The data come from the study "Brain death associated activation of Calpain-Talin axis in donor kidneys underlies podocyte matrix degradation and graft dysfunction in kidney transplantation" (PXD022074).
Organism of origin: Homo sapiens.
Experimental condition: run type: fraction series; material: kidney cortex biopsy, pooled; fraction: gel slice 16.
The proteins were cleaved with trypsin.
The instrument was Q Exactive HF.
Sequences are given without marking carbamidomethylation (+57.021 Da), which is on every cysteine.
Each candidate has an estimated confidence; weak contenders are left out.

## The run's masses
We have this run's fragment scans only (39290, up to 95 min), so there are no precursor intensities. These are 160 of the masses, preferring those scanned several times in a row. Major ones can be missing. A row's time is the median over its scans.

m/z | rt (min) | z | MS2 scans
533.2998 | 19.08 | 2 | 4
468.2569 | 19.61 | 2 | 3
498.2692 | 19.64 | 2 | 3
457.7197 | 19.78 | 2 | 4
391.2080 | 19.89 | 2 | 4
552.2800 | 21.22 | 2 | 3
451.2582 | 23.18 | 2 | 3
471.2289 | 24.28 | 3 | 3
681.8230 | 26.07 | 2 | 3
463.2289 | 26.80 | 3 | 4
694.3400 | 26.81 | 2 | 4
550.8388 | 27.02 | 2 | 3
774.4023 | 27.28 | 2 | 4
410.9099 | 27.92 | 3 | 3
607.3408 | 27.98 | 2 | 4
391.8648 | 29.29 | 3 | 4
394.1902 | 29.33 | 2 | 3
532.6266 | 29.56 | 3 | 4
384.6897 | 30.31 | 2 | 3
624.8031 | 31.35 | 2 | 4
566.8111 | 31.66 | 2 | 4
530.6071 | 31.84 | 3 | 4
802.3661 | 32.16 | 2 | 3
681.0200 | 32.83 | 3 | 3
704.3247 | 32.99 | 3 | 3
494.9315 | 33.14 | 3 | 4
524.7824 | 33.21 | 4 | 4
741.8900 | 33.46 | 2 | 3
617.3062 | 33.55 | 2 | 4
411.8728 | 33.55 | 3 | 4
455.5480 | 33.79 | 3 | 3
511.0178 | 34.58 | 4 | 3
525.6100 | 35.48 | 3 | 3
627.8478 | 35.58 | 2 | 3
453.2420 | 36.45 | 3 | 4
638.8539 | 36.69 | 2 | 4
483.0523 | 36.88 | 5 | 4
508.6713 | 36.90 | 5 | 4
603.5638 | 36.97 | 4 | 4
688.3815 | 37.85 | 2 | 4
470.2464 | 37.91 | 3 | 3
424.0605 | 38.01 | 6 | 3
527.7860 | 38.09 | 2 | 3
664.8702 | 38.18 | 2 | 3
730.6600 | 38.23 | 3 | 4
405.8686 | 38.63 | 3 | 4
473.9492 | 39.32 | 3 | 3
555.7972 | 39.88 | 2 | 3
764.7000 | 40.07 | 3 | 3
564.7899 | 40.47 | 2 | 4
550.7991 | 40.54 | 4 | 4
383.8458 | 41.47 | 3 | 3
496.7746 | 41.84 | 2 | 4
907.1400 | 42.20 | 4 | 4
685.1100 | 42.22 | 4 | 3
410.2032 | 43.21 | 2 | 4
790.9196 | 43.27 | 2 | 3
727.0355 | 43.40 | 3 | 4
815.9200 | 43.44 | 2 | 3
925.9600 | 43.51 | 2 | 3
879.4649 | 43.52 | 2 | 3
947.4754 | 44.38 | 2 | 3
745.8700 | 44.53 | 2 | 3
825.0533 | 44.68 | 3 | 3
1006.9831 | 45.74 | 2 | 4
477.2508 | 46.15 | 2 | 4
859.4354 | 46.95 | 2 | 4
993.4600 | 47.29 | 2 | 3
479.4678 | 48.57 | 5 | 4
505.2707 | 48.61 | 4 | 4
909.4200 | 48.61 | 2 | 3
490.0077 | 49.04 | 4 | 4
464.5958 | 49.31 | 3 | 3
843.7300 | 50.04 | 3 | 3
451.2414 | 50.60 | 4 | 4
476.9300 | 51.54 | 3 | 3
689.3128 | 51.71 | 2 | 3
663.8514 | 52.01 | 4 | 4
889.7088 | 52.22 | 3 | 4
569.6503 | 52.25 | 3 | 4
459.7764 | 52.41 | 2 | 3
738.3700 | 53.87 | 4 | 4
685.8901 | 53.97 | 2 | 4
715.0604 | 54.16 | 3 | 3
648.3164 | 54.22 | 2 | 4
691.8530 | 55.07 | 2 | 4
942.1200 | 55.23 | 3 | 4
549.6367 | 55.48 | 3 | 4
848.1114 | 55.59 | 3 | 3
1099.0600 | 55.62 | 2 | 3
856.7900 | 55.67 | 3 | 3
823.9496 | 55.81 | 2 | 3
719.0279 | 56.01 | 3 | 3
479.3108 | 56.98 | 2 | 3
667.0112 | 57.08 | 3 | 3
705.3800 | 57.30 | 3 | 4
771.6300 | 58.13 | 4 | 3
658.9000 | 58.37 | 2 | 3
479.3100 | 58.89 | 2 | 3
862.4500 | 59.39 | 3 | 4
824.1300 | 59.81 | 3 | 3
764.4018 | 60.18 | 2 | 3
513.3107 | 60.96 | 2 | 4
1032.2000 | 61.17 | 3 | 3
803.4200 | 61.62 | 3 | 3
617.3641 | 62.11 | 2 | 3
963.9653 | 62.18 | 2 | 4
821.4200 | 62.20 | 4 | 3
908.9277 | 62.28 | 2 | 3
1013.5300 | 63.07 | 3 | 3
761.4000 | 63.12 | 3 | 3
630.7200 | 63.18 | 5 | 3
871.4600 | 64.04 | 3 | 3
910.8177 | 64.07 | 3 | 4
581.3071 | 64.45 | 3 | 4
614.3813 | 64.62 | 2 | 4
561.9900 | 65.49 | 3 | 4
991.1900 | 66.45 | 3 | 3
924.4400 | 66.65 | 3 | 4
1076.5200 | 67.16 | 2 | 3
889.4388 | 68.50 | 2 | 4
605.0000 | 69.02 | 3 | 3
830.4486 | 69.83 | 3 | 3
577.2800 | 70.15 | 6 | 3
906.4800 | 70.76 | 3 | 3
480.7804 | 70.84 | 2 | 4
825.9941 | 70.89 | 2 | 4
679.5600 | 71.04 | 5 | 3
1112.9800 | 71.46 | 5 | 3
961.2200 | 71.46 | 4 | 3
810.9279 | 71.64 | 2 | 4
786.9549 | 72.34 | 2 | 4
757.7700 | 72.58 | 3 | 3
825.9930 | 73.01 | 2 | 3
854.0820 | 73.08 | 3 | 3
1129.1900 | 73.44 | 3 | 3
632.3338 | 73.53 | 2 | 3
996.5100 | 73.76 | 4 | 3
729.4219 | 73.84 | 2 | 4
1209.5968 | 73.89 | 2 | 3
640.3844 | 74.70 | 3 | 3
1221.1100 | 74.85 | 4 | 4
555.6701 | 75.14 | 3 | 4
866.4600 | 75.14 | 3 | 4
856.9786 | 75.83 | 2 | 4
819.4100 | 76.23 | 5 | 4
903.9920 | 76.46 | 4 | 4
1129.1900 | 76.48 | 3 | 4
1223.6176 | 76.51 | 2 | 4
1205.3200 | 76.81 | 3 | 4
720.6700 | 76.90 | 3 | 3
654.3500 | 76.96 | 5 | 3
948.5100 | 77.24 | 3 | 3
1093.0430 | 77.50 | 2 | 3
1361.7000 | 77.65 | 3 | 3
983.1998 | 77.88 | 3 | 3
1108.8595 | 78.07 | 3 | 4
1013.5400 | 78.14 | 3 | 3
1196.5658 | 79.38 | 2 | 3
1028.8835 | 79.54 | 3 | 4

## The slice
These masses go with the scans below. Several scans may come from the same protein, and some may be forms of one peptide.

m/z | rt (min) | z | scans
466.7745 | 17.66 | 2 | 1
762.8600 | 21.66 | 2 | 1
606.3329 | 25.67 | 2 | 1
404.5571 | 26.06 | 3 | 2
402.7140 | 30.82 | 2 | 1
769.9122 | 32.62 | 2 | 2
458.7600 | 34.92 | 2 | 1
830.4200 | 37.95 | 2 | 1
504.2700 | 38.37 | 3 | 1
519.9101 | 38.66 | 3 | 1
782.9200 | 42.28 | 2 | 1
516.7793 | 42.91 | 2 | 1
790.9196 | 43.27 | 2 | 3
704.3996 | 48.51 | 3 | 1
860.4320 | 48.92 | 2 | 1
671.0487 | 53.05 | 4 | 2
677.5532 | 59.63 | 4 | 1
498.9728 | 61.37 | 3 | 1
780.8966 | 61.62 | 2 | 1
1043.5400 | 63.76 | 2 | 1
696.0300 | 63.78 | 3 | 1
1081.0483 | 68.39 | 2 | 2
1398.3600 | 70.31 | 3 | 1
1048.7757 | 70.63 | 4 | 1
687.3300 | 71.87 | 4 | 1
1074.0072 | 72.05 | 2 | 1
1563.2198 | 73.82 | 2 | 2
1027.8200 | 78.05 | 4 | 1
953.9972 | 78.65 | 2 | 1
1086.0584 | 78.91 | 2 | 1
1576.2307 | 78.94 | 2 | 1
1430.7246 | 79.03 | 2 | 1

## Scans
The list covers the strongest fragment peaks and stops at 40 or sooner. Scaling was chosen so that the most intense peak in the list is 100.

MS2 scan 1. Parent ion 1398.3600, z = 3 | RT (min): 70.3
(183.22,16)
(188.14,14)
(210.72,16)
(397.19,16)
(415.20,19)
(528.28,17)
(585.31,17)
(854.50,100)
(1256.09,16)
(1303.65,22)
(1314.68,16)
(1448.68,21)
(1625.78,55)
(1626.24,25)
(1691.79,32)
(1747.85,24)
Proposed sequence: LGIPMSVLMGANIASEVADEKFCETTIGCKDPAQGQLLK at M+1
How sure: 50%
Also possible: LGIPMSVLMGAN(deam)IASEVADEKFCETTIGCKDPAQGQLLK (5%)
A deamidated peptide is hard to tell from a heavier isotope of the unmodified one.
Source protein: Glycerol-3-phosphate dehydrogenase [NAD(+)], cytoplasmic (GPD1, P21695), if the peptide is right
Explained peaks for the first candidate: 415.20 is internal PMSV, 528.28 is internal PMSVL, 854.50 is y8, 1314.68 is y12, 1625.78 is y30²⁺, 1747.85 is y32²⁺

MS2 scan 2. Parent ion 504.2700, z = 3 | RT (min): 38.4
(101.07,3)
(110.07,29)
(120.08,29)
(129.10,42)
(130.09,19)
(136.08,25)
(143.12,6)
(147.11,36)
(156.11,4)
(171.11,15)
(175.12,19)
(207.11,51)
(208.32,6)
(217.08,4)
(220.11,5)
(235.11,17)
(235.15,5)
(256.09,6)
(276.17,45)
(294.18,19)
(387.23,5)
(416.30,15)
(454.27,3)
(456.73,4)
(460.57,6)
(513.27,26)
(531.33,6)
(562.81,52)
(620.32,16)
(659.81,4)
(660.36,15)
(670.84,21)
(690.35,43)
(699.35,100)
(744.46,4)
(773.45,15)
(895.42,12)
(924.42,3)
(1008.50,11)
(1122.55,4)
Proposed sequence: IGTDVLSTRYETR
How sure: 90%
Source protein: Mast cell carboxypeptidase A (CPA3, P15088)
Explained peaks: 136.08 is immonium Y, 143.12 is a2, 171.11 is b2, 175.12 is y1, 217.08 is internal TD, 276.17 is y2, 456.73 is y7²⁺, 513.27 is y8²⁺, 562.81 is y9²⁺, 620.32 is y10²⁺, 670.84 is y11²⁺, 690.35 is y12-H2O²⁺, 699.35 is y12²⁺, 895.42 is y7-NH3

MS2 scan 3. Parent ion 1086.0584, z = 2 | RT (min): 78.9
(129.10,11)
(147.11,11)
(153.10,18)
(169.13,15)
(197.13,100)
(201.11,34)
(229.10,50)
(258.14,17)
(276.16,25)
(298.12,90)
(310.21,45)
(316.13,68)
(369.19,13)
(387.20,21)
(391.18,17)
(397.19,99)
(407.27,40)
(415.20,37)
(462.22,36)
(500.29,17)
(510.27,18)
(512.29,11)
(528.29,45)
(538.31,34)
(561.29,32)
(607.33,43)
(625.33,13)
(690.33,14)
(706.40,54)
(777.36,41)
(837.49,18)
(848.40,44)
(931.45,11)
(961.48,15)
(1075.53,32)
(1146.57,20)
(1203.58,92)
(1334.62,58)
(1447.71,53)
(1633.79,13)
Proposed sequence: (+26)-LGIPMSVLMGANIASEVADEK
How sure: 90%
Source protein: Glycerol-3-phosphate dehydrogenase [NAD(+)], cytoplasmic (GPD1, P21695)
Explained peaks: 129.10 is y1-H2O, 147.11 is y1, 169.13 is a2, 197.13 is b2, 201.11 is internal PM-CO, 229.10 is internal PM, 258.14 is y2-H2O, 276.16 is y2, 298.12 is internal PMS-H2O, 310.21 is b3, 316.13 is internal PMS, 391.18 is y3, 407.27 is b4, 415.20 is internal PMSV, 462.22 is y4, 528.29 is internal PMSVL, 538.31 is b5, 561.29 is y5, 607.33 is b6-H2O, 625.33 is b6, 690.33 is y6, 706.40 is b7-H2O, 777.36 is y7, 837.49 is b8, 848.40 is y8, 931.45 is y18²⁺, 961.48 is y9, 1075.53 is y10, 1146.57 is y11, 1203.58 is y12, 1334.62 is y13, 1447.71 is y14

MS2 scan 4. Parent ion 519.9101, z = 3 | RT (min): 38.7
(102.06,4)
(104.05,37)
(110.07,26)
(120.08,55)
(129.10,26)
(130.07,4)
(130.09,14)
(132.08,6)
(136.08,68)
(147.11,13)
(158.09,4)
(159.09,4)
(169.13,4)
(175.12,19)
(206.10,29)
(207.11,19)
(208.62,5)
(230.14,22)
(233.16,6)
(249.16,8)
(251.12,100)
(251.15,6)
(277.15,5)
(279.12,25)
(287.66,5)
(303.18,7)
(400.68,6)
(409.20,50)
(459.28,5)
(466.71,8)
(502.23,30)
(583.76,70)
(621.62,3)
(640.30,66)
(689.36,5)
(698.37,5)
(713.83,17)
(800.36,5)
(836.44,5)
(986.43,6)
Proposed sequence: MFLYADNEDRAGR
How sure: 99%
Source protein: Vacuolar protein sorting-associated protein VTA1 homolog (VTA1, Q9NP79)
Explained peaks: 102.06 is immonium E, 104.05 is immonium M, 120.08 is immonium F, 136.08 is immonium Y, 158.09 is y1-NH3, 175.12 is y1, 230.14 is y4²⁺, 249.16 is internal LY-CO, 251.12 is a2, 277.15 is internal LY, 279.12 is b2, 287.66 is y5²⁺, 303.18 is y3, 400.68 is y7-NH3²⁺, 409.20 is y7²⁺, 459.28 is y4, 466.71 is y8²⁺, 502.23 is y9²⁺, 583.76 is y10²⁺, 640.30 is y11²⁺, 713.83 is y12²⁺, 800.36 is y7-NH3, 986.43 is y9-NH3

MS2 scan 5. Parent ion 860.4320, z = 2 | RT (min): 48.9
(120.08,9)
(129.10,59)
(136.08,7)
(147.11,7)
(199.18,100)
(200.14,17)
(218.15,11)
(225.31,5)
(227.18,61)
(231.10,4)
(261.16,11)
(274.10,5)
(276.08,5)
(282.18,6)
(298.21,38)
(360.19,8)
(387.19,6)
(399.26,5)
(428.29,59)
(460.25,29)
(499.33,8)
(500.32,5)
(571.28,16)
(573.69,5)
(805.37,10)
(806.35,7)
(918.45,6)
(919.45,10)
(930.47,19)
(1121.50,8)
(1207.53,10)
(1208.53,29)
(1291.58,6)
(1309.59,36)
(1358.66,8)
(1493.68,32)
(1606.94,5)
Proposed sequence: LLALTSSDLGCQ(deam)PSRT
How sure: 75%
Source protein: Transmembrane protein 192 (TMEM192, Q8IY95), if the peptide is right
Explained peaks: 199.18 is a2, 227.18 is b2, 298.21 is b3, 399.26 is internal LALT, 460.25 is y4, 571.28 is y5-H2O, 806.35 is y7, 919.45 is y8, 1121.50 is y10, 1208.53 is y11, 1291.58 is y12-H2O, 1309.59 is y12, 1493.68 is y14

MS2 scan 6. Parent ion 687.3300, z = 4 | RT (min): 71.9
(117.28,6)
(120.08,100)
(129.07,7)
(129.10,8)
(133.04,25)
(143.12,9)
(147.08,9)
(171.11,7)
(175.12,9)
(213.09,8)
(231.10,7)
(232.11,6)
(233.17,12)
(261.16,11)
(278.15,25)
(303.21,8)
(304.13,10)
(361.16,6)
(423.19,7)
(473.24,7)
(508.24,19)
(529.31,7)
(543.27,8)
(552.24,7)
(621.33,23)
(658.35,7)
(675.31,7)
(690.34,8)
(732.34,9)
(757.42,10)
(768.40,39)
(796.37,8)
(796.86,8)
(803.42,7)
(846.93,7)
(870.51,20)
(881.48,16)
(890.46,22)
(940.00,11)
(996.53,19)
Proposed sequence: AVNENHKDYMFLECILFITEMK at M+1
How sure: 45%
Also possible: AVNEN(deam)HKDYMFLECILFITEMK (25%); AVN(deam)ENHKDYMFLECILFITEMK (20%)
A deamidated peptide is hard to tell from a heavier isotope of the unmodified one.
Source protein: Serine/threonine-protein phosphatase 2A activator (PTPA, Q15257)
Explained peaks for the first candidate: 120.08 is immonium F, 129.10 is y1-H2O, 133.04 is immonium C(cam), 143.12 is a2, 171.11 is b2, 213.09 is internal TE-H2O, 231.10 is internal TE, 233.17 is internal FL-CO, 261.16 is internal FL, 278.15 is y2, 508.24 is y4, 621.33 is y5, 675.31 is b11²⁺, 768.40 is y6, 796.37 is b13²⁺, 881.48 is y7

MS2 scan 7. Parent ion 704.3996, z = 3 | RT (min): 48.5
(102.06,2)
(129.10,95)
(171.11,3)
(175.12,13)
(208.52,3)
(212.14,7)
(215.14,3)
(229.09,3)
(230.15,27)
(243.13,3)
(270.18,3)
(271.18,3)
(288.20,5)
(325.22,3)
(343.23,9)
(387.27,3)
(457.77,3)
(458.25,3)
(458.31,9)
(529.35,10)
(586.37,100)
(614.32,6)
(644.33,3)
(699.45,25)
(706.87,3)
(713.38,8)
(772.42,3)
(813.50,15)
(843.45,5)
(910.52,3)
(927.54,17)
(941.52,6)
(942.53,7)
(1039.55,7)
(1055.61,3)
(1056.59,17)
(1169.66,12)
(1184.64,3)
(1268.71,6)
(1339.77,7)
Proposed sequence: TKLDGEKAVLENNLGAAVLR
How sure: 99%
Source protein: Methionine adenosyltransferase 2 subunit beta (MAT2B, Q9NZL9)
Explained peaks: 102.06 is immonium E, 171.11 is internal AV, 175.12 is y1, 212.14 is b2-H2O, 215.14 is internal LE-CO, 229.09 is internal NN, 230.15 is b2, 243.13 is internal LE, 271.18 is y2-NH3, 288.20 is y2, 325.22 is b3-H2O, 343.23 is b3, 387.27 is y3, 458.31 is y4, 529.35 is y5, 586.37 is y6, 644.33 is b6, 699.45 is y7, 706.87 is b13²⁺, 772.42 is b7, 813.50 is y8, 843.45 is b8, 910.52 is y9-NH3, 927.54 is y9, 941.52 is y18²⁺, 942.53 is b9, 1039.55 is y10-NH3, 1055.61 is b10, 1056.59 is y10, 1169.66 is y11, 1339.77 is y13

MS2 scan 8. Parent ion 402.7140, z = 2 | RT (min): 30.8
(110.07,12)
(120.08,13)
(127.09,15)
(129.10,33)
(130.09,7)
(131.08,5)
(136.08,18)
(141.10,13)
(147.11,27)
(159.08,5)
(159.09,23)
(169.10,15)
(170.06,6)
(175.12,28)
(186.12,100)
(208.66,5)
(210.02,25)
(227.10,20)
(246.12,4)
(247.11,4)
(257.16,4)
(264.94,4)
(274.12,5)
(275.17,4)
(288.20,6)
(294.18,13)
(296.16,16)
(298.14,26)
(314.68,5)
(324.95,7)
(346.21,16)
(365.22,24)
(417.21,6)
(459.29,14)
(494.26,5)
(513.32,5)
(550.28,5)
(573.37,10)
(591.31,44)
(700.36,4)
Proposed sequence: NVPEAFK
How sure: 90%
Source protein: WW domain-binding protein 2 (WBP2, Q969T9)
Explained peaks: 120.08 is immonium F, 129.10 is y1-H2O, 130.09 is y1-NH3, 147.11 is y1, 186.12 is a2, 227.10 is internal PE, 294.18 is y2, 296.16 is y5²⁺, 298.14 is internal PEA, 365.22 is y3, 494.26 is y4, 591.31 is y5

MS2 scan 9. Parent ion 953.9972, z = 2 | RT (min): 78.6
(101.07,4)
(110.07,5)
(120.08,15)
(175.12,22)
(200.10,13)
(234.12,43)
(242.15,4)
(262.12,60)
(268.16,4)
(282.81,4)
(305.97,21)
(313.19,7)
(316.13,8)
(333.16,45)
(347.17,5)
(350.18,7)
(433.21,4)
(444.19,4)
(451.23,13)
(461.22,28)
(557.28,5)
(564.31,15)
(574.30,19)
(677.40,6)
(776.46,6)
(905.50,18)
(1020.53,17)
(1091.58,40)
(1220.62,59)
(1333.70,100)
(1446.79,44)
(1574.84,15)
Proposed sequence: NFAQIIEADEVLLFER
How sure: 99%
Source protein: Ras-related GTP-binding protein A (RRAGA, Q7L523)
Explained peaks: 101.07 is immonium Q, 120.08 is immonium F, 175.12 is y1, 200.10 is internal AQ, 234.12 is a2, 242.15 is internal QI, 262.12 is b2, 313.19 is internal AQI, 316.13 is b3-NH3, 333.16 is b3, 347.17 is internal FAQ, 444.19 is b4-NH3, 451.23 is y3, 461.22 is b4, 557.28 is b5-NH3, 564.31 is y4, 574.30 is b5, 677.40 is y5, 776.46 is y6, 905.50 is y7, 1020.53 is y8, 1091.58 is y9, 1220.62 is y10, 1333.70 is y11, 1446.79 is y12, 1574.84 is y13

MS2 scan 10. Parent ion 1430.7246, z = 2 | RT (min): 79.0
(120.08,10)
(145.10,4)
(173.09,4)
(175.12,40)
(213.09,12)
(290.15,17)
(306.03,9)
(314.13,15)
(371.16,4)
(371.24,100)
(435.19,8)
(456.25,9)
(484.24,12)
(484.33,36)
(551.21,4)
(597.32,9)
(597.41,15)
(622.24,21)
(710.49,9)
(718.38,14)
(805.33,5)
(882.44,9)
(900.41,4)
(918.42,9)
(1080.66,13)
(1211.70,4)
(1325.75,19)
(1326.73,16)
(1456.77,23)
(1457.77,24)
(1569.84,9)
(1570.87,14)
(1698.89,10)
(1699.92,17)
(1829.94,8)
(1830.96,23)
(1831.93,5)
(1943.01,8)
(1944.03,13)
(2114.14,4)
Proposed sequence: ATFDPDTGLLMEIMNMNQQLLLPVR
How sure: 99%
Source protein: Lysosomal alpha-mannosidase (MAN2B1, O00754)
Explained peaks: 120.08 is immonium F, 145.10 is a2, 173.09 is b2, 175.12 is y1, 213.09 is internal DP, 314.13 is internal PDT, 371.16 is internal PDTG, 371.24 is y3, 435.19 is b4, 484.24 is internal PDTGL, 484.33 is y4, 597.41 is y5, 710.49 is y6, 805.33 is b8, 900.41 is b9-H2O, 918.42 is b9, 1080.66 is y9, 1211.70 is y10, 1325.75 is y11, 1456.77 is y12, 1457.77 is y12+i, 1569.84 is y13, 1698.89 is y14, 1829.94 is y15, 1943.01 is y16

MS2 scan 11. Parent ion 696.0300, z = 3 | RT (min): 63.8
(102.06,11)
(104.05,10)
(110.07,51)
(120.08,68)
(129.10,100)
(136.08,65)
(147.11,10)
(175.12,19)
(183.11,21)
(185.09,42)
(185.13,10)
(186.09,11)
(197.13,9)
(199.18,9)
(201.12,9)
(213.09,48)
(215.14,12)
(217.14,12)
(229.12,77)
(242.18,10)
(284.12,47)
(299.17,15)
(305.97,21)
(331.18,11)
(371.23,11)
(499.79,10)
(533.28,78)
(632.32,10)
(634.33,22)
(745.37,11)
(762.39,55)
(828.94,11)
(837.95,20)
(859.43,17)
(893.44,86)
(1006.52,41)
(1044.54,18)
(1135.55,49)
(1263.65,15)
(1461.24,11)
Proposed sequence: DPAQGQLLKELMQTPNFR
How sure: 99%
Source protein: Glycerol-3-phosphate dehydrogenase [NAD(+)], cytoplasmic (GPD1, P21695)
Explained peaks: 102.06 is immonium E, 104.05 is immonium M, 120.08 is immonium F, 175.12 is y1, 185.09 is a2, 186.09 is internal QG, 213.09 is b2, 284.12 is b3, 299.17 is internal GQL, 371.23 is internal LKE, 533.28 is y4, 632.32 is y10²⁺, 634.33 is y5, 762.39 is y6, 828.94 is y14-H2O²⁺, 837.95 is y14²⁺, 893.44 is y7, 1006.52 is y8, 1135.55 is y9, 1263.65 is y10

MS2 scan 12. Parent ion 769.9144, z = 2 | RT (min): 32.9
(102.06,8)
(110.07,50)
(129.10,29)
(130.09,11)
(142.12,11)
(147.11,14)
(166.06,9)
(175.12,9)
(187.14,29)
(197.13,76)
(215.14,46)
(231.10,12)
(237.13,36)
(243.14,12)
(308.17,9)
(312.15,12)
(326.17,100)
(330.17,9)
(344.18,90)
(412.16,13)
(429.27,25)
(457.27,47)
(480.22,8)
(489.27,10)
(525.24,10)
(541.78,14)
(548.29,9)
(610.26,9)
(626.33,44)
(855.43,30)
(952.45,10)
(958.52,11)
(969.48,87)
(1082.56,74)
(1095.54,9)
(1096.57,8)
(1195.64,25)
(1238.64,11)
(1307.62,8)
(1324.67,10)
Proposed sequence: LTEIINTQHENVK
How sure: 99%
Source protein: Glycerol-3-phosphate dehydrogenase [NAD(+)], cytoplasmic (GPD1, P21695)
Explained peaks: 102.06 is immonium E, 110.07 is immonium H, 129.10 is y1-H2O, 130.09 is y1-NH3, 147.11 is y1, 187.14 is a2, 197.13 is b2-H2O, 215.14 is b2, 231.10 is internal TE, 243.14 is internal EI, 326.17 is b3-H2O, 344.18 is b3, 429.27 is a4, 457.27 is b4, 480.22 is internal HENV, 489.27 is y4, 541.78 is y9²⁺, 626.33 is y5, 855.43 is y7, 952.45 is y8-NH3, 969.48 is y8, 1082.56 is y9, 1195.64 is y10, 1324.67 is y11

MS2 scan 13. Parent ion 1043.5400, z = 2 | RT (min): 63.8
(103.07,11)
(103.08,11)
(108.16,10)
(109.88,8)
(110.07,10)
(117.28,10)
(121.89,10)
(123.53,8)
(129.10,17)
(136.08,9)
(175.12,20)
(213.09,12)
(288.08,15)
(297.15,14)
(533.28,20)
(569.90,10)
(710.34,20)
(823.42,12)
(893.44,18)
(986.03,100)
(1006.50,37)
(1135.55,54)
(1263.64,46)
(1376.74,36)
Same neutral mass as scan 11, at another charge and at about the same time. Shared peaks include that scan's b2, y1, y4, y7, y8, y9 and y10.
Proposed sequence: DPAQGQLLKELMQTPNFR
How sure: 99%
Source protein: Glycerol-3-phosphate dehydrogenase [NAD(+)], cytoplasmic (GPD1, P21695)
Explained peaks: 175.12 is y1, 213.09 is b2, 297.15 is internal PAQ, 533.28 is y4, 710.34 is b7, 823.42 is b8, 893.44 is y7, 986.03 is y17²⁺, 1006.50 is y8, 1135.55 is y9, 1263.64 is y10, 1376.74 is y11

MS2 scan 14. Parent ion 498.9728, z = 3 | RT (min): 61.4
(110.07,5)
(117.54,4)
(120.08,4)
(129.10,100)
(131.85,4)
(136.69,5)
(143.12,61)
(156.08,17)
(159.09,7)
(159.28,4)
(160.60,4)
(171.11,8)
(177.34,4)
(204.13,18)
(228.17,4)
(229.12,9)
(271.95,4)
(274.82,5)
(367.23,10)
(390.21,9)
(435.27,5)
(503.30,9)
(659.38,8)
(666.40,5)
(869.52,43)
Proposed sequence: GLIDVKPLGVIWGK
How sure: 90%
Source protein: Ubiquitin-like domain-containing CTD phosphatase 1 (UBLCP1, Q8WVY7)
Explained peaks: 129.10 is y1-H2O, 143.12 is a2, 159.09 is immonium W, 171.11 is b2, 204.13 is y2, 228.17 is internal VK, 229.12 is internal ID, 367.23 is internal PLGV, 390.21 is y3, 435.27 is y8²⁺, 503.30 is y4, 659.38 is y6, 869.52 is y8

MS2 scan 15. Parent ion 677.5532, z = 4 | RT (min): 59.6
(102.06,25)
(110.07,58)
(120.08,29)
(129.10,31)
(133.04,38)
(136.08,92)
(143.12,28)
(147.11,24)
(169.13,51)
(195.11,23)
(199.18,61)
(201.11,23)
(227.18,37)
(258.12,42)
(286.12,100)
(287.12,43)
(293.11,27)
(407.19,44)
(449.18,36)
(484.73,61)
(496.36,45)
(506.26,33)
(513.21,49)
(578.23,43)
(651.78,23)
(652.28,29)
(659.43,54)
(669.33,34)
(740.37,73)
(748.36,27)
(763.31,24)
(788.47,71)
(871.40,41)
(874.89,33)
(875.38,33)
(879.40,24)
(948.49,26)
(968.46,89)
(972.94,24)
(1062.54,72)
Proposed sequence: (+26)-VCYEGQPVGEFIHCLQNHPEHM
How sure: 40%
Source protein: Glycerol-3-phosphate dehydrogenase [NAD(+)], cytoplasmic (GPD1, P21695), if the peptide is right
Explained peaks: 102.06 is immonium E, 110.07 is immonium H, 120.08 is immonium F, 133.04 is immonium C(cam), 136.08 is immonium Y, 258.12 is a2, 286.12 is b2, 287.12 is y2, 449.18 is b3, 513.21 is y4, 578.23 is b4, 651.78 is y10²⁺, 652.28 is y10²⁺+i, 763.31 is b6, 874.89 is y14²⁺, 972.94 is y16²⁺

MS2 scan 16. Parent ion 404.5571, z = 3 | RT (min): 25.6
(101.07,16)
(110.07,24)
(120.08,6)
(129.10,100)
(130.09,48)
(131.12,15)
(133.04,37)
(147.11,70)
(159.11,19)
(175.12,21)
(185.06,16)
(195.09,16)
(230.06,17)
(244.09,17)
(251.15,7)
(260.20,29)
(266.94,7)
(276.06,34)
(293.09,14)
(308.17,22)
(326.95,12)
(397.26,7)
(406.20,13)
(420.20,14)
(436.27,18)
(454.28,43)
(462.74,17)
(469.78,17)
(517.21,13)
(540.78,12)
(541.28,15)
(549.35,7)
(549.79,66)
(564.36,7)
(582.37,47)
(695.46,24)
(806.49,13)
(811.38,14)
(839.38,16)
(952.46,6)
Proposed sequence: ICDQLKGHLK
How sure: 99%
Source protein: Glycerol-3-phosphate dehydrogenase [NAD(+)], cytoplasmic (GPD1, P21695)
Explained peaks: 101.07 is immonium Q, 110.07 is immonium H, 129.10 is y1-H2O, 130.09 is y1-NH3, 133.04 is immonium C(cam), 147.11 is y1, 195.09 is internal GH, 244.09 is internal DQ, 251.15 is internal HL, 260.20 is y2, 276.06 is internal CD, 308.17 is internal GHL, 397.26 is y3, 436.27 is y4-H2O, 454.28 is y4, 469.78 is y8²⁺, 517.21 is b4, 540.78 is y9-H2O²⁺, 541.28 is y9-NH3²⁺, 549.79 is y9²⁺, 582.37 is y5, 695.46 is y6, 806.49 is y7-NH3, 952.46 is b8

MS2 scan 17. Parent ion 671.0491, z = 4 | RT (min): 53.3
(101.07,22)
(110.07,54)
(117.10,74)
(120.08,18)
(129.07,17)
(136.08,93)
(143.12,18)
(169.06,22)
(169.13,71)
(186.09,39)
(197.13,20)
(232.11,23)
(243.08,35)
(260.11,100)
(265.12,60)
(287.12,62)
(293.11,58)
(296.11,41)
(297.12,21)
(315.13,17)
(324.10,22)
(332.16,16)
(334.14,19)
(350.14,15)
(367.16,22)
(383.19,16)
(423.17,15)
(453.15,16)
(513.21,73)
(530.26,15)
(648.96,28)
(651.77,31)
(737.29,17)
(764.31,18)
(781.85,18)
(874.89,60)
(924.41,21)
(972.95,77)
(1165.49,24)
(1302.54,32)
Proposed sequence: VCYEGQPVGEFIHCLQNHPEHM
How sure: 99%
Source protein: Glycerol-3-phosphate dehydrogenase [NAD(+)], cytoplasmic (GPD1, P21695)
Explained peaks: 101.07 is immonium Q, 110.07 is immonium H, 120.08 is immonium F, 136.08 is immonium Y, 169.13 is internal PV-CO, 186.09 is internal GQ, 197.13 is internal PV, 232.11 is a2, 260.11 is b2, 265.12 is internal YE-CO, 287.12 is y2, 293.11 is internal YE, 296.11 is internal CY-CO, 297.12 is internal EGQ-H2O, 315.13 is internal EGQ, 324.10 is internal CY, 334.14 is internal GEF, 350.14 is internal YEG, 383.19 is internal PVGE, 423.17 is b3, 453.15 is internal CYE, 513.21 is y4, 530.26 is internal PVGEF, 648.96 is y16³⁺, 651.77 is y10²⁺, 737.29 is b6, 764.31 is y6, 781.85 is y12²⁺, 874.89 is y14²⁺, 924.41 is y15²⁺, 972.95 is y16²⁺, 1165.49 is y9, 1302.54 is y10

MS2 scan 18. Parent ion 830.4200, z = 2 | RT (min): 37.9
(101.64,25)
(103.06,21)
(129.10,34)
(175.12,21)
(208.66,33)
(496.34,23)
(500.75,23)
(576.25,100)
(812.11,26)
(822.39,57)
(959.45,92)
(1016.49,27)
Proposed sequence: EKELSIHFVPGSCR at M+1
How sure: 90%
Source protein: Methionine adenosyltransferase 2 subunit beta (MAT2B, Q9NZL9)
Explained peaks: 175.12 is y1, 576.25 is y5, 822.39 is y7, 959.45 is y8

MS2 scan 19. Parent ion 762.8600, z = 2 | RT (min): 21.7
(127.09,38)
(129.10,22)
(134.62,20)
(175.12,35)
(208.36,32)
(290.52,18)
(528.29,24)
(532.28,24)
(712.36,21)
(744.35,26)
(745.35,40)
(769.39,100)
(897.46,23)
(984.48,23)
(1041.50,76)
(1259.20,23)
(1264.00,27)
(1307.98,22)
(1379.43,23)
Proposed sequence: GPGGSQGSQGPSPQGAR
How sure: 90%
Source protein: Non-structural maintenance of chromosomes element 3 homolog (NSMCE3, Q96MG7)
Explained peaks: 127.09 is a2, 175.12 is y1, 528.29 is y5, 712.36 is y7, 769.39 is y8, 897.46 is y9, 984.48 is y10, 1041.50 is y11

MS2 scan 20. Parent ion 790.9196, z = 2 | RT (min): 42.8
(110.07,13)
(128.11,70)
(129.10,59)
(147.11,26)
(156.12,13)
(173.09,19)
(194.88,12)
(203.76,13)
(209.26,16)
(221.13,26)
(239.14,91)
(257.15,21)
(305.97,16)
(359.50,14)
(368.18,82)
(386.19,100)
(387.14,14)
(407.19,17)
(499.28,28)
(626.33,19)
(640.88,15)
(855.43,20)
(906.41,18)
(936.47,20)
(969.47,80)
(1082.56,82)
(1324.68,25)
Against scan 12, the neutral mass is about 42.01 Da heavier. The peaks in common include that scan's y1, y5, y7, y8, y9 and y11. Moved by the same mass: that scan's b2 to 257.15, b3 to 386.19, b4 to 499.28.
Proposed sequence: (ac)-LTEIINTQHENVK
How sure: 85%
Source protein: Glycerol-3-phosphate dehydrogenase [NAD(+)], cytoplasmic (GPD1, P21695)
Explained peaks: 110.07 is immonium H, 128.11 is a1, 129.10 is y1-H2O, 147.11 is y1, 239.14 is b2-H2O, 257.15 is b2, 368.18 is b3-H2O, 386.19 is b3, 499.28 is b4, 626.33 is y5, 855.43 is y7, 969.47 is y8, 1082.56 is y9, 1324.68 is y11

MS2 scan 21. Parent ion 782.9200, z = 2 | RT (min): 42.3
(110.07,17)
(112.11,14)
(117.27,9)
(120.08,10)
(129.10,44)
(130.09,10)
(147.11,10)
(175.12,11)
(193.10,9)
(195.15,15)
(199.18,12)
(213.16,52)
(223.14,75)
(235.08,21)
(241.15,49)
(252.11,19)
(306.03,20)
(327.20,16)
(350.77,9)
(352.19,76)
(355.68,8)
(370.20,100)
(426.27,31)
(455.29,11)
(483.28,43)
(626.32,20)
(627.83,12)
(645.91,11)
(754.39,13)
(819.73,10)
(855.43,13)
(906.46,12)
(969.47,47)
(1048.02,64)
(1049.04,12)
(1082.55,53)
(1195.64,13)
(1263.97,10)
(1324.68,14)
Against scan 12, the neutral mass is about 26.01 Da heavier. Recurring here: scan 12's y1, y5, y7, y8, y9, y10 and y11. Moved by the same mass: that scan's b2 to 241.15, b3 to 370.20, b4 to 483.28.
Proposed sequence: (+26)-LTEIINTQHENVK
How sure: 85%
Source protein: Glycerol-3-phosphate dehydrogenase [NAD(+)], cytoplasmic (GPD1, P21695)
Explained peaks: 110.07 is immonium H, 112.11 is a1, 129.10 is y1-H2O, 130.09 is y1-NH3, 147.11 is y1, 213.16 is a2, 223.14 is b2-H2O, 241.15 is b2, 352.19 is b3-H2O, 370.20 is b3, 455.29 is a4, 483.28 is b4, 626.32 is y5, 754.39 is y6, 855.43 is y7, 969.47 is y8, 1082.55 is y9, 1195.64 is y10, 1324.68 is y11

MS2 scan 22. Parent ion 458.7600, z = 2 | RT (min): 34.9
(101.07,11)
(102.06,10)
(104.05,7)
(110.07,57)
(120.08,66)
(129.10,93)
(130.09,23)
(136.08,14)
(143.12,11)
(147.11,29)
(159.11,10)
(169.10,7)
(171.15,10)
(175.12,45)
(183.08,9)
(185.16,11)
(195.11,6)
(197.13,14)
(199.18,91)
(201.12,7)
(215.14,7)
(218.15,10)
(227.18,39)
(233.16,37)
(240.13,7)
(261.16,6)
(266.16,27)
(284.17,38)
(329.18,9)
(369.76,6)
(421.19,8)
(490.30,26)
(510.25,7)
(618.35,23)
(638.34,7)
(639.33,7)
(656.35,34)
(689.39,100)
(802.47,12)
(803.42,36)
Proposed sequence: IFCLVHK
How sure: 90%
Source protein: Ras-related GTP-binding protein A (RRAGA, Q7L523) (or a close relative)
Explained peaks: 110.07 is immonium H, 120.08 is immonium F, 129.10 is y1-H2O, 130.09 is y1-NH3, 147.11 is y1, 233.16 is a2, 261.16 is b2, 266.16 is y2-H2O, 284.17 is y2, 421.19 is b3, 510.25 is internal CLVH, 639.33 is y5-NH3, 656.35 is y5, 803.42 is y6

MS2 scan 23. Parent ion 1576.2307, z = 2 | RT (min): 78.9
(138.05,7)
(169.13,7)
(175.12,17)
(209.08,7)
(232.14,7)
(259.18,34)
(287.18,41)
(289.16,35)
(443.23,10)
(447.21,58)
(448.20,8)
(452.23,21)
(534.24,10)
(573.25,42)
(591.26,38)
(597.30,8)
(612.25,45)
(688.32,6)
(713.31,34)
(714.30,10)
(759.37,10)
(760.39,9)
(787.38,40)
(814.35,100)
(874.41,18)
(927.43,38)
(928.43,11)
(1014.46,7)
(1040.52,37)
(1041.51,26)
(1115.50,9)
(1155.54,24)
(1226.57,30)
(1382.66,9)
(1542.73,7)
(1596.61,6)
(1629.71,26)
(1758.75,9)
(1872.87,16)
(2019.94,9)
Proposed sequence: (+26)-LFCSGPVSSATFLESCGVADLITTCYGGR
How sure: 90%
Source protein: Glycerol-3-phosphate dehydrogenase [NAD(+)], cytoplasmic (GPD1, P21695)
Explained peaks: 175.12 is y1, 232.14 is y2, 259.18 is a2, 287.18 is b2, 289.16 is y3, 447.21 is b3, 452.23 is y4, 534.24 is b4, 573.25 is b5-H2O, 591.26 is b5, 612.25 is y5, 688.32 is b6, 713.31 is y6, 787.38 is b7, 814.35 is y7, 874.41 is b8, 927.43 is y8, 1014.46 is b10-H2O, 1040.52 is y9, 1115.50 is b11-H2O, 1155.54 is y10, 1226.57 is y11, 1382.66 is y13, 1542.73 is y14, 1629.71 is y15, 1758.75 is y16

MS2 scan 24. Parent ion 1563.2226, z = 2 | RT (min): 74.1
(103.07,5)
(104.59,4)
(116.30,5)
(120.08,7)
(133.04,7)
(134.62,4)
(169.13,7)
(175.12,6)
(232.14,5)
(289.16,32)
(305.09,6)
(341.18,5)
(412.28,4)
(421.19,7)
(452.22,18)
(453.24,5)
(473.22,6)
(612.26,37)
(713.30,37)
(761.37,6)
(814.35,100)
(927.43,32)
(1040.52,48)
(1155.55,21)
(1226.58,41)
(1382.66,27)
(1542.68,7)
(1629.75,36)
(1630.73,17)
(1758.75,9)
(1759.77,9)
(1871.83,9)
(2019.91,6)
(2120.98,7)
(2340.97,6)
Against scan 23, this peptide measures about 26.02 Da lighter. Recurring here: that scan's y6, y7, y8, y9, y10, y11, y13 and y16. Shifted by that mass: that scan's b3 to 421.19, b7 to 761.37.
Proposed sequence: LFCSGPVSSATFLESCGVADLITTCYGGR
How sure: 99%
Source protein: Glycerol-3-phosphate dehydrogenase [NAD(+)], cytoplasmic (GPD1, P21695)
Explained peaks: 120.08 is immonium F, 133.04 is immonium C(cam), 175.12 is y1, 232.14 is y2, 289.16 is y3, 305.09 is internal CSG, 341.18 is internal SGPV, 421.19 is b3, 452.22 is y4, 612.26 is y5, 713.30 is y6, 761.37 is b7, 814.35 is y7, 927.43 is y8, 1040.52 is y9, 1155.55 is y10, 1226.58 is y11, 1382.66 is y13, 1542.68 is y14, 1629.75 is y15, 1758.75 is y16, 1871.83 is y17

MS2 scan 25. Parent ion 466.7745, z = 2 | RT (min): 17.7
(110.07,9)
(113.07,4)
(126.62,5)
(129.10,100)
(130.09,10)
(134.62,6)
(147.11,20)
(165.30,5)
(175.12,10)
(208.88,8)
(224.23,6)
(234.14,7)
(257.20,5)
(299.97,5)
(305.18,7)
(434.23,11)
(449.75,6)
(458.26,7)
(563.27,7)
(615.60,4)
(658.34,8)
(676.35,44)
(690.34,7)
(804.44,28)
Proposed sequence: KKIEEASK
How sure: 99%
Source protein: Disabled homolog 2 (DAB2, P98082)
Explained peaks: 129.10 is y1-H2O, 130.09 is y1-NH3, 147.11 is y1, 234.14 is y2, 257.20 is b2, 305.18 is y3, 434.23 is y4, 458.26 is precursor-NH3²⁺, 563.27 is y5, 658.34 is y6-H2O, 676.35 is y6, 804.44 is y7

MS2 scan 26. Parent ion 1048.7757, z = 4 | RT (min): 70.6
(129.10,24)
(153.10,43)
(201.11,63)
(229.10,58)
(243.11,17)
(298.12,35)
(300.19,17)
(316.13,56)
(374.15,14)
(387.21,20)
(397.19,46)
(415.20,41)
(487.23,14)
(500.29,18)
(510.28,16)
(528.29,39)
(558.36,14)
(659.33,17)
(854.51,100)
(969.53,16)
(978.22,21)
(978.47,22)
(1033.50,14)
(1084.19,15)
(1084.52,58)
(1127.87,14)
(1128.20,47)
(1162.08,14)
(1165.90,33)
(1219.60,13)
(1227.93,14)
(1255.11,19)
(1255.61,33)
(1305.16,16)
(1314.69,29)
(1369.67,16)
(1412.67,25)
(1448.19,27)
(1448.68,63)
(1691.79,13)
Proposed sequence: LGIPMSVLMGANIASEVADEKFCETTIGCKDPAQGQLLK
How sure: 90%
Source protein: Glycerol-3-phosphate dehydrogenase [NAD(+)], cytoplasmic (GPD1, P21695)
Explained peaks: 129.10 is y1-H2O, 153.10 is b2-H2O, 243.11 is internal GAN, 298.12 is internal PMS-H2O, 300.19 is internal SVL, 316.13 is internal PMS, 374.15 is internal MGAN, 415.20 is internal PMSV, 510.28 is y14³⁺, 528.29 is internal PMSVL, 558.36 is y5, 659.33 is internal PMSVLM, 854.51 is y8, 969.53 is y9, 1033.50 is y18²⁺, 1084.19 is y30³⁺, 1127.87 is y31³⁺, 1128.20 is y31³⁺+i, 1162.08 is y20²⁺, 1219.60 is y21²⁺, 1255.11 is y22²⁺, 1255.61 is y22²⁺+i, 1314.69 is y12, 1412.67 is y25²⁺, 1448.19 is y26²⁺, 1448.68 is y26²⁺+i

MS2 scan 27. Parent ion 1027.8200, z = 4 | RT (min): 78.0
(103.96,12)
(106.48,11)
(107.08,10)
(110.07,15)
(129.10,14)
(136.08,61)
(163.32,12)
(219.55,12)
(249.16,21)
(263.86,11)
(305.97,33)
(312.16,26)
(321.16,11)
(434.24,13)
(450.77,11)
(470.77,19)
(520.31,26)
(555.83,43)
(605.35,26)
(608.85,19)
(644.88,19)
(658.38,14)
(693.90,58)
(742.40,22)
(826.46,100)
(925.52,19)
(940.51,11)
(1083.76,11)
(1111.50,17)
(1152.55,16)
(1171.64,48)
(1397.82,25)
Proposed sequence: YLPGHKLPPNVVAVPDVVQAAEDADILIFVVPHQFIGK at M+2
How sure: 55%
Source protein: Glycerol-3-phosphate dehydrogenase [NAD(+)], cytoplasmic (GPD1, P21695), if the peptide is right
Explained peaks: 110.07 is immonium H, 129.10 is y1-H2O, 136.08 is immonium Y, 249.16 is a2, 312.16 is internal VPD, 608.85 is b11²⁺, 658.38 is b12²⁺, 693.90 is b13²⁺, 826.46 is y7, 925.52 is y8, 1171.64 is y10, 1397.82 is y12

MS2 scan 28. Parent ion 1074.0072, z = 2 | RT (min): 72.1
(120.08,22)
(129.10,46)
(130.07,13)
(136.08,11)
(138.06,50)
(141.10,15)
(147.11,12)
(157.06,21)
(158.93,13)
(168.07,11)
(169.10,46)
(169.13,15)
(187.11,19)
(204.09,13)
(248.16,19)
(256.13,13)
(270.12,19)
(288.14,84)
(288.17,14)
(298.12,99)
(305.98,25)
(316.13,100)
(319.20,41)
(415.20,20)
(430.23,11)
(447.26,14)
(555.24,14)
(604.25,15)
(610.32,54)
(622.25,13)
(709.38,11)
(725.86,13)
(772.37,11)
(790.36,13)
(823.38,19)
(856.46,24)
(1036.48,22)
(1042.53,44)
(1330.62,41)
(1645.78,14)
Proposed sequence: EWVSPAFCQWFVYQATK
How sure: 99%
Source protein: Mast cell carboxypeptidase A (CPA3, P15088)
Explained peaks: 120.08 is immonium F, 129.10 is y1-H2O, 136.08 is immonium Y, 141.10 is internal PA-CO, 147.11 is y1, 169.10 is internal PA, 187.11 is internal VS, 248.16 is y2, 256.13 is internal SPA, 288.14 is a2, 298.12 is b2-H2O, 316.13 is b2, 319.20 is y3, 415.20 is b3, 430.23 is y4-NH3, 447.26 is y4, 604.25 is internal PAFCQ, 610.32 is y5, 709.38 is y6, 823.38 is y13²⁺, 856.46 is y7, 1042.53 is y8, 1330.62 is y10, 1645.78 is y13

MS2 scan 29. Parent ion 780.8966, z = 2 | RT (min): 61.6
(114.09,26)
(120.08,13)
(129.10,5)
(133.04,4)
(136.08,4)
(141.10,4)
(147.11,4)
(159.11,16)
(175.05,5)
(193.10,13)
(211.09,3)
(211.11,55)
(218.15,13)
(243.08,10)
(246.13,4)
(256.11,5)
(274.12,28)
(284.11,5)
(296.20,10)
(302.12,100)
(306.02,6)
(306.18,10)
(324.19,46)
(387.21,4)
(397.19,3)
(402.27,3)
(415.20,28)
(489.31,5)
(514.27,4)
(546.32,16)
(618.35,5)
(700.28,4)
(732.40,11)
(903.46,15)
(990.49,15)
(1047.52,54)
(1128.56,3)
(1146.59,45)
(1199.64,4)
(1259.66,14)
Proposed sequence: (ac)-VCIVGSGNWGSAIAK
How sure: 80%
Source protein: Glycerol-3-phosphate dehydrogenase [NAD(+)], cytoplasmic (GPD1, P21695), if the peptide is right
Explained peaks: 114.09 is a1, 129.10 is y1-H2O, 133.04 is immonium C(cam), 147.11 is y1, 218.15 is y2, 274.12 is a2, 284.11 is b2-H2O, 302.12 is b2, 387.21 is a3, 397.19 is b3-H2O, 402.27 is y4, 415.20 is b3, 489.31 is y5, 514.27 is b4, 546.32 is y6, 732.40 is y7, 903.46 is y9, 990.49 is y10, 1047.52 is y11, 1128.56 is y12-H2O, 1146.59 is y12, 1259.66 is y13

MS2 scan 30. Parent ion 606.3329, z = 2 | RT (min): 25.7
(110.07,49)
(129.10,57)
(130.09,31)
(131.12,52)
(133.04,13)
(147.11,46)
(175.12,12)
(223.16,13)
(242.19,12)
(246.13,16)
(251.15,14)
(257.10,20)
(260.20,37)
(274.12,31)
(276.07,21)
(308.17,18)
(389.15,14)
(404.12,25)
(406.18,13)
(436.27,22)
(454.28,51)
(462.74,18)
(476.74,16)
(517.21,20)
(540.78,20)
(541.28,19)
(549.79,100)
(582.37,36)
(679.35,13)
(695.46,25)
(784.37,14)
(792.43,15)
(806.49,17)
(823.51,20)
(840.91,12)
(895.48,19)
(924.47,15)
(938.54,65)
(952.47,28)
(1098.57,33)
Same neutral mass as scan 16, in a different charge state and at about the same time. The peaks in common include scan 16's b4, b8, y1, y2, y4, y5, y6 and y9²⁺.
Proposed sequence: ICDQLKGHLK
How sure: 99%
Source protein: Glycerol-3-phosphate dehydrogenase [NAD(+)], cytoplasmic (GPD1, P21695)
Explained peaks: 110.07 is immonium H, 129.10 is y1-H2O, 130.09 is y1-NH3, 133.04 is immonium C(cam), 147.11 is y1, 223.16 is internal HL-CO, 242.19 is y2-H2O, 246.13 is a2, 251.15 is internal HL, 260.20 is y2, 274.12 is b2, 276.07 is internal CD, 308.17 is internal GHL, 389.15 is b3, 404.12 is internal CDQ, 436.27 is y4-H2O, 454.28 is y4, 476.74 is b8²⁺, 517.21 is b4, 540.78 is y9-H2O²⁺, 541.28 is y9-NH3²⁺, 549.79 is y9²⁺, 582.37 is y5, 695.46 is y6, 806.49 is y7-NH3, 823.51 is y7, 924.47 is a8, 938.54 is y8, 952.47 is b8, 1098.57 is y9

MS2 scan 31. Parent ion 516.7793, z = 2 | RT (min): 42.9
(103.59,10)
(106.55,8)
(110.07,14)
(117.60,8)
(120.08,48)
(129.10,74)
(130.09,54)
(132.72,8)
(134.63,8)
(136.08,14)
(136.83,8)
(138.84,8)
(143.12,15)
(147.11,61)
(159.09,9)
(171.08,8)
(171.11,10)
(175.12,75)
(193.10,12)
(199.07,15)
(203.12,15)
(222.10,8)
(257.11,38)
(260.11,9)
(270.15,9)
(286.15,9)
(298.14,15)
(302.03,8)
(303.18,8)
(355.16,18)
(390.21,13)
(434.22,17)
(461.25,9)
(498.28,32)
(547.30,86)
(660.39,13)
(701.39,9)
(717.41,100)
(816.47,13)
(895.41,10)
Proposed sequence: ESVGILMQR
How sure: 99%
Source protein: Zinc transporter 7 (SLC30A7, Q8NEW0)
Explained peaks: 143.12 is internal GI-CO, 171.11 is internal GI, 175.12 is y1, 199.07 is b2-H2O, 286.15 is y2-NH3, 298.14 is b3-H2O, 303.18 is y2, 355.16 is b4-H2O, 434.22 is y3, 547.30 is y4, 660.39 is y5, 717.41 is y6, 816.47 is y7

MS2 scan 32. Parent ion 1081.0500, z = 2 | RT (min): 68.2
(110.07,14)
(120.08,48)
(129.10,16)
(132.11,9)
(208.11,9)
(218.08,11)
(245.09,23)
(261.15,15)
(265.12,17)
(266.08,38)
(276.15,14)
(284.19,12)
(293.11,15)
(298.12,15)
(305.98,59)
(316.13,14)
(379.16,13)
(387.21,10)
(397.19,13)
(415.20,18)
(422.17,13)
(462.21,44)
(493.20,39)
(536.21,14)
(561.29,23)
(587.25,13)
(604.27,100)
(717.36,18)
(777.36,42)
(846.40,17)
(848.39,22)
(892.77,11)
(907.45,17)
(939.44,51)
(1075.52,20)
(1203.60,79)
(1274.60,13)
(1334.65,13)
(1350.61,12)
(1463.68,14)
Against scan 3, this peptide measures about 10.02 Da lighter. The peaks in common include that scan's y2, y4, y5, y7, y8, y10 and y12.
Proposed sequence: LGIPMSVLM(ox)GANIASEVADEK
How sure: 99%
Source protein: Glycerol-3-phosphate dehydrogenase [NAD(+)], cytoplasmic (GPD1, P21695)
Explained peaks: 129.10 is y1-H2O, 276.15 is y2, 284.19 is b3, 316.13 is internal PMS, 415.20 is internal PMSV, 462.21 is y4, 561.29 is y5, 777.36 is y7, 848.39 is y8, 939.44 is y18²⁺, 1075.52 is y10, 1203.60 is y12, 1350.61 is y13, 1463.68 is y14

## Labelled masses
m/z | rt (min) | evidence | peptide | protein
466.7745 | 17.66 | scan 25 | KKIEEASK | DAB2
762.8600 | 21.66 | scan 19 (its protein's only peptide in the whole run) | GPGGSQGSQGPSPQGAR | NSMCE3 (rests on one peptide)
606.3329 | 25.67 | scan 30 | ICDQLKGHLK | GPD1
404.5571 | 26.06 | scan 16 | ICDQLKGHLK | GPD1
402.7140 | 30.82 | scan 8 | NVPEAFK | WBP2
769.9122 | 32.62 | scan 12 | LTEIINTQHENVK | GPD1
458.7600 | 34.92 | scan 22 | IFCLVHK | RRAGA (or a close relative)
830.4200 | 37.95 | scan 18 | EKELSIHFVPGSCR at M+1 | MAT2B
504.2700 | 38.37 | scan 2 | IGTDVLSTRYETR | CPA3
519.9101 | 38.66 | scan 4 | MFLYADNEDRAGR | VTA1
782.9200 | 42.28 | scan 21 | (+26)-LTEIINTQHENVK | GPD1
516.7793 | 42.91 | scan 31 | ESVGILMQR | SLC30A7
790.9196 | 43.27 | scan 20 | (ac)-LTEIINTQHENVK | GPD1
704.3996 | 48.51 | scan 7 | TKLDGEKAVLENNLGAAVLR | MAT2B
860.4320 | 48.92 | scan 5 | LLALTSSDLGCQ(deam)PSRT (uncertain) | TMEM192, if the peptide is right
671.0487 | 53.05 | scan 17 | VCYEGQPVGEFIHCLQNHPEHM | GPD1
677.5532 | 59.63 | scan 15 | (+26)-VCYEGQPVGEFIHCLQNHPEHM (only a guess) | GPD1, if the peptide is right
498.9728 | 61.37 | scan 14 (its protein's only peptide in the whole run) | GLIDVKPLGVIWGK | UBLCP1 (rests on one peptide)
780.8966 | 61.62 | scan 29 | (ac)-VCIVGSGNWGSAIAK (uncertain) | GPD1, if the peptide is right
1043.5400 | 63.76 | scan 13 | DPAQGQLLKELMQTPNFR | GPD1
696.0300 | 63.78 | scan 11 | DPAQGQLLKELMQTPNFR | GPD1
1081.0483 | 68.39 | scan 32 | LGIPMSVLM(ox)GANIASEVADEK | GPD1
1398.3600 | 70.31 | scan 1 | LGIPMSVLMGANIASEVADEKFCETTIGCKDPAQGQLLK at M+1 (uncertain) | GPD1, if the peptide is right
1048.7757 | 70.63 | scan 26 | LGIPMSVLMGANIASEVADEKFCETTIGCKDPAQGQLLK | GPD1
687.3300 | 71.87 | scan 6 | AVNENHKDYMFLECILFITEMK at M+1 (uncertain) | PTPA
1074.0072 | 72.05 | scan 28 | EWVSPAFCQWFVYQATK | CPA3
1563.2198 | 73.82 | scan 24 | LFCSGPVSSATFLESCGVADLITTCYGGR | GPD1
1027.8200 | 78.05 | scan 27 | YLPGHKLPPNVVAVPDVVQAAEDADILIFVVPHQFIGK at M+2 (uncertain) | GPD1, if the peptide is right
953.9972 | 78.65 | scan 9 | NFAQIIEADEVLLFER | RRAGA
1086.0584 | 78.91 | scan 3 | (+26)-LGIPMSVLMGANIASEVADEK | GPD1
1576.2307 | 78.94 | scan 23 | (+26)-LFCSGPVSSATFLESCGVADLITTCYGGR | GPD1
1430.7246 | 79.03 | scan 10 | ATFDPDTGLLMEIMNMNQQLLLPVR | MAN2B1

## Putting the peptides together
- Scans 2 and 28: 2 peptides of Mast cell carboxypeptidase A (CPA3, P15088). These scans cover residues 179-195 and 333-345 of its 417 residues.
- Scans 3, 11, 12, 13, 16, 17, 20, 21, 23, 24, 26, 30 and 32: 7 peptides of Glycerol-3-phosphate dehydrogenase [NAD(+)], cytoplasmic (GPD1, P21695). These scans cover residues 50-62, 101-110, 140-187, 241-269 and 328-349 of its 349 residues. Scans 1, 15, 27 and 29 may belong here too.
- Scans 7 and 18: 2 peptides of Methionine adenosyltransferase 2 subunit beta (MAT2B, Q9NZL9). These scans cover residues 5-18 and 162-181 of its 334 residues.
- Scans 9 and 22: 2 peptides of Ras-related GTP-binding protein A (RRAGA, Q7L523). These scans cover residues 122-128 and 193-208 of its 313 residues. 1 of the peptides could also come from a close relative.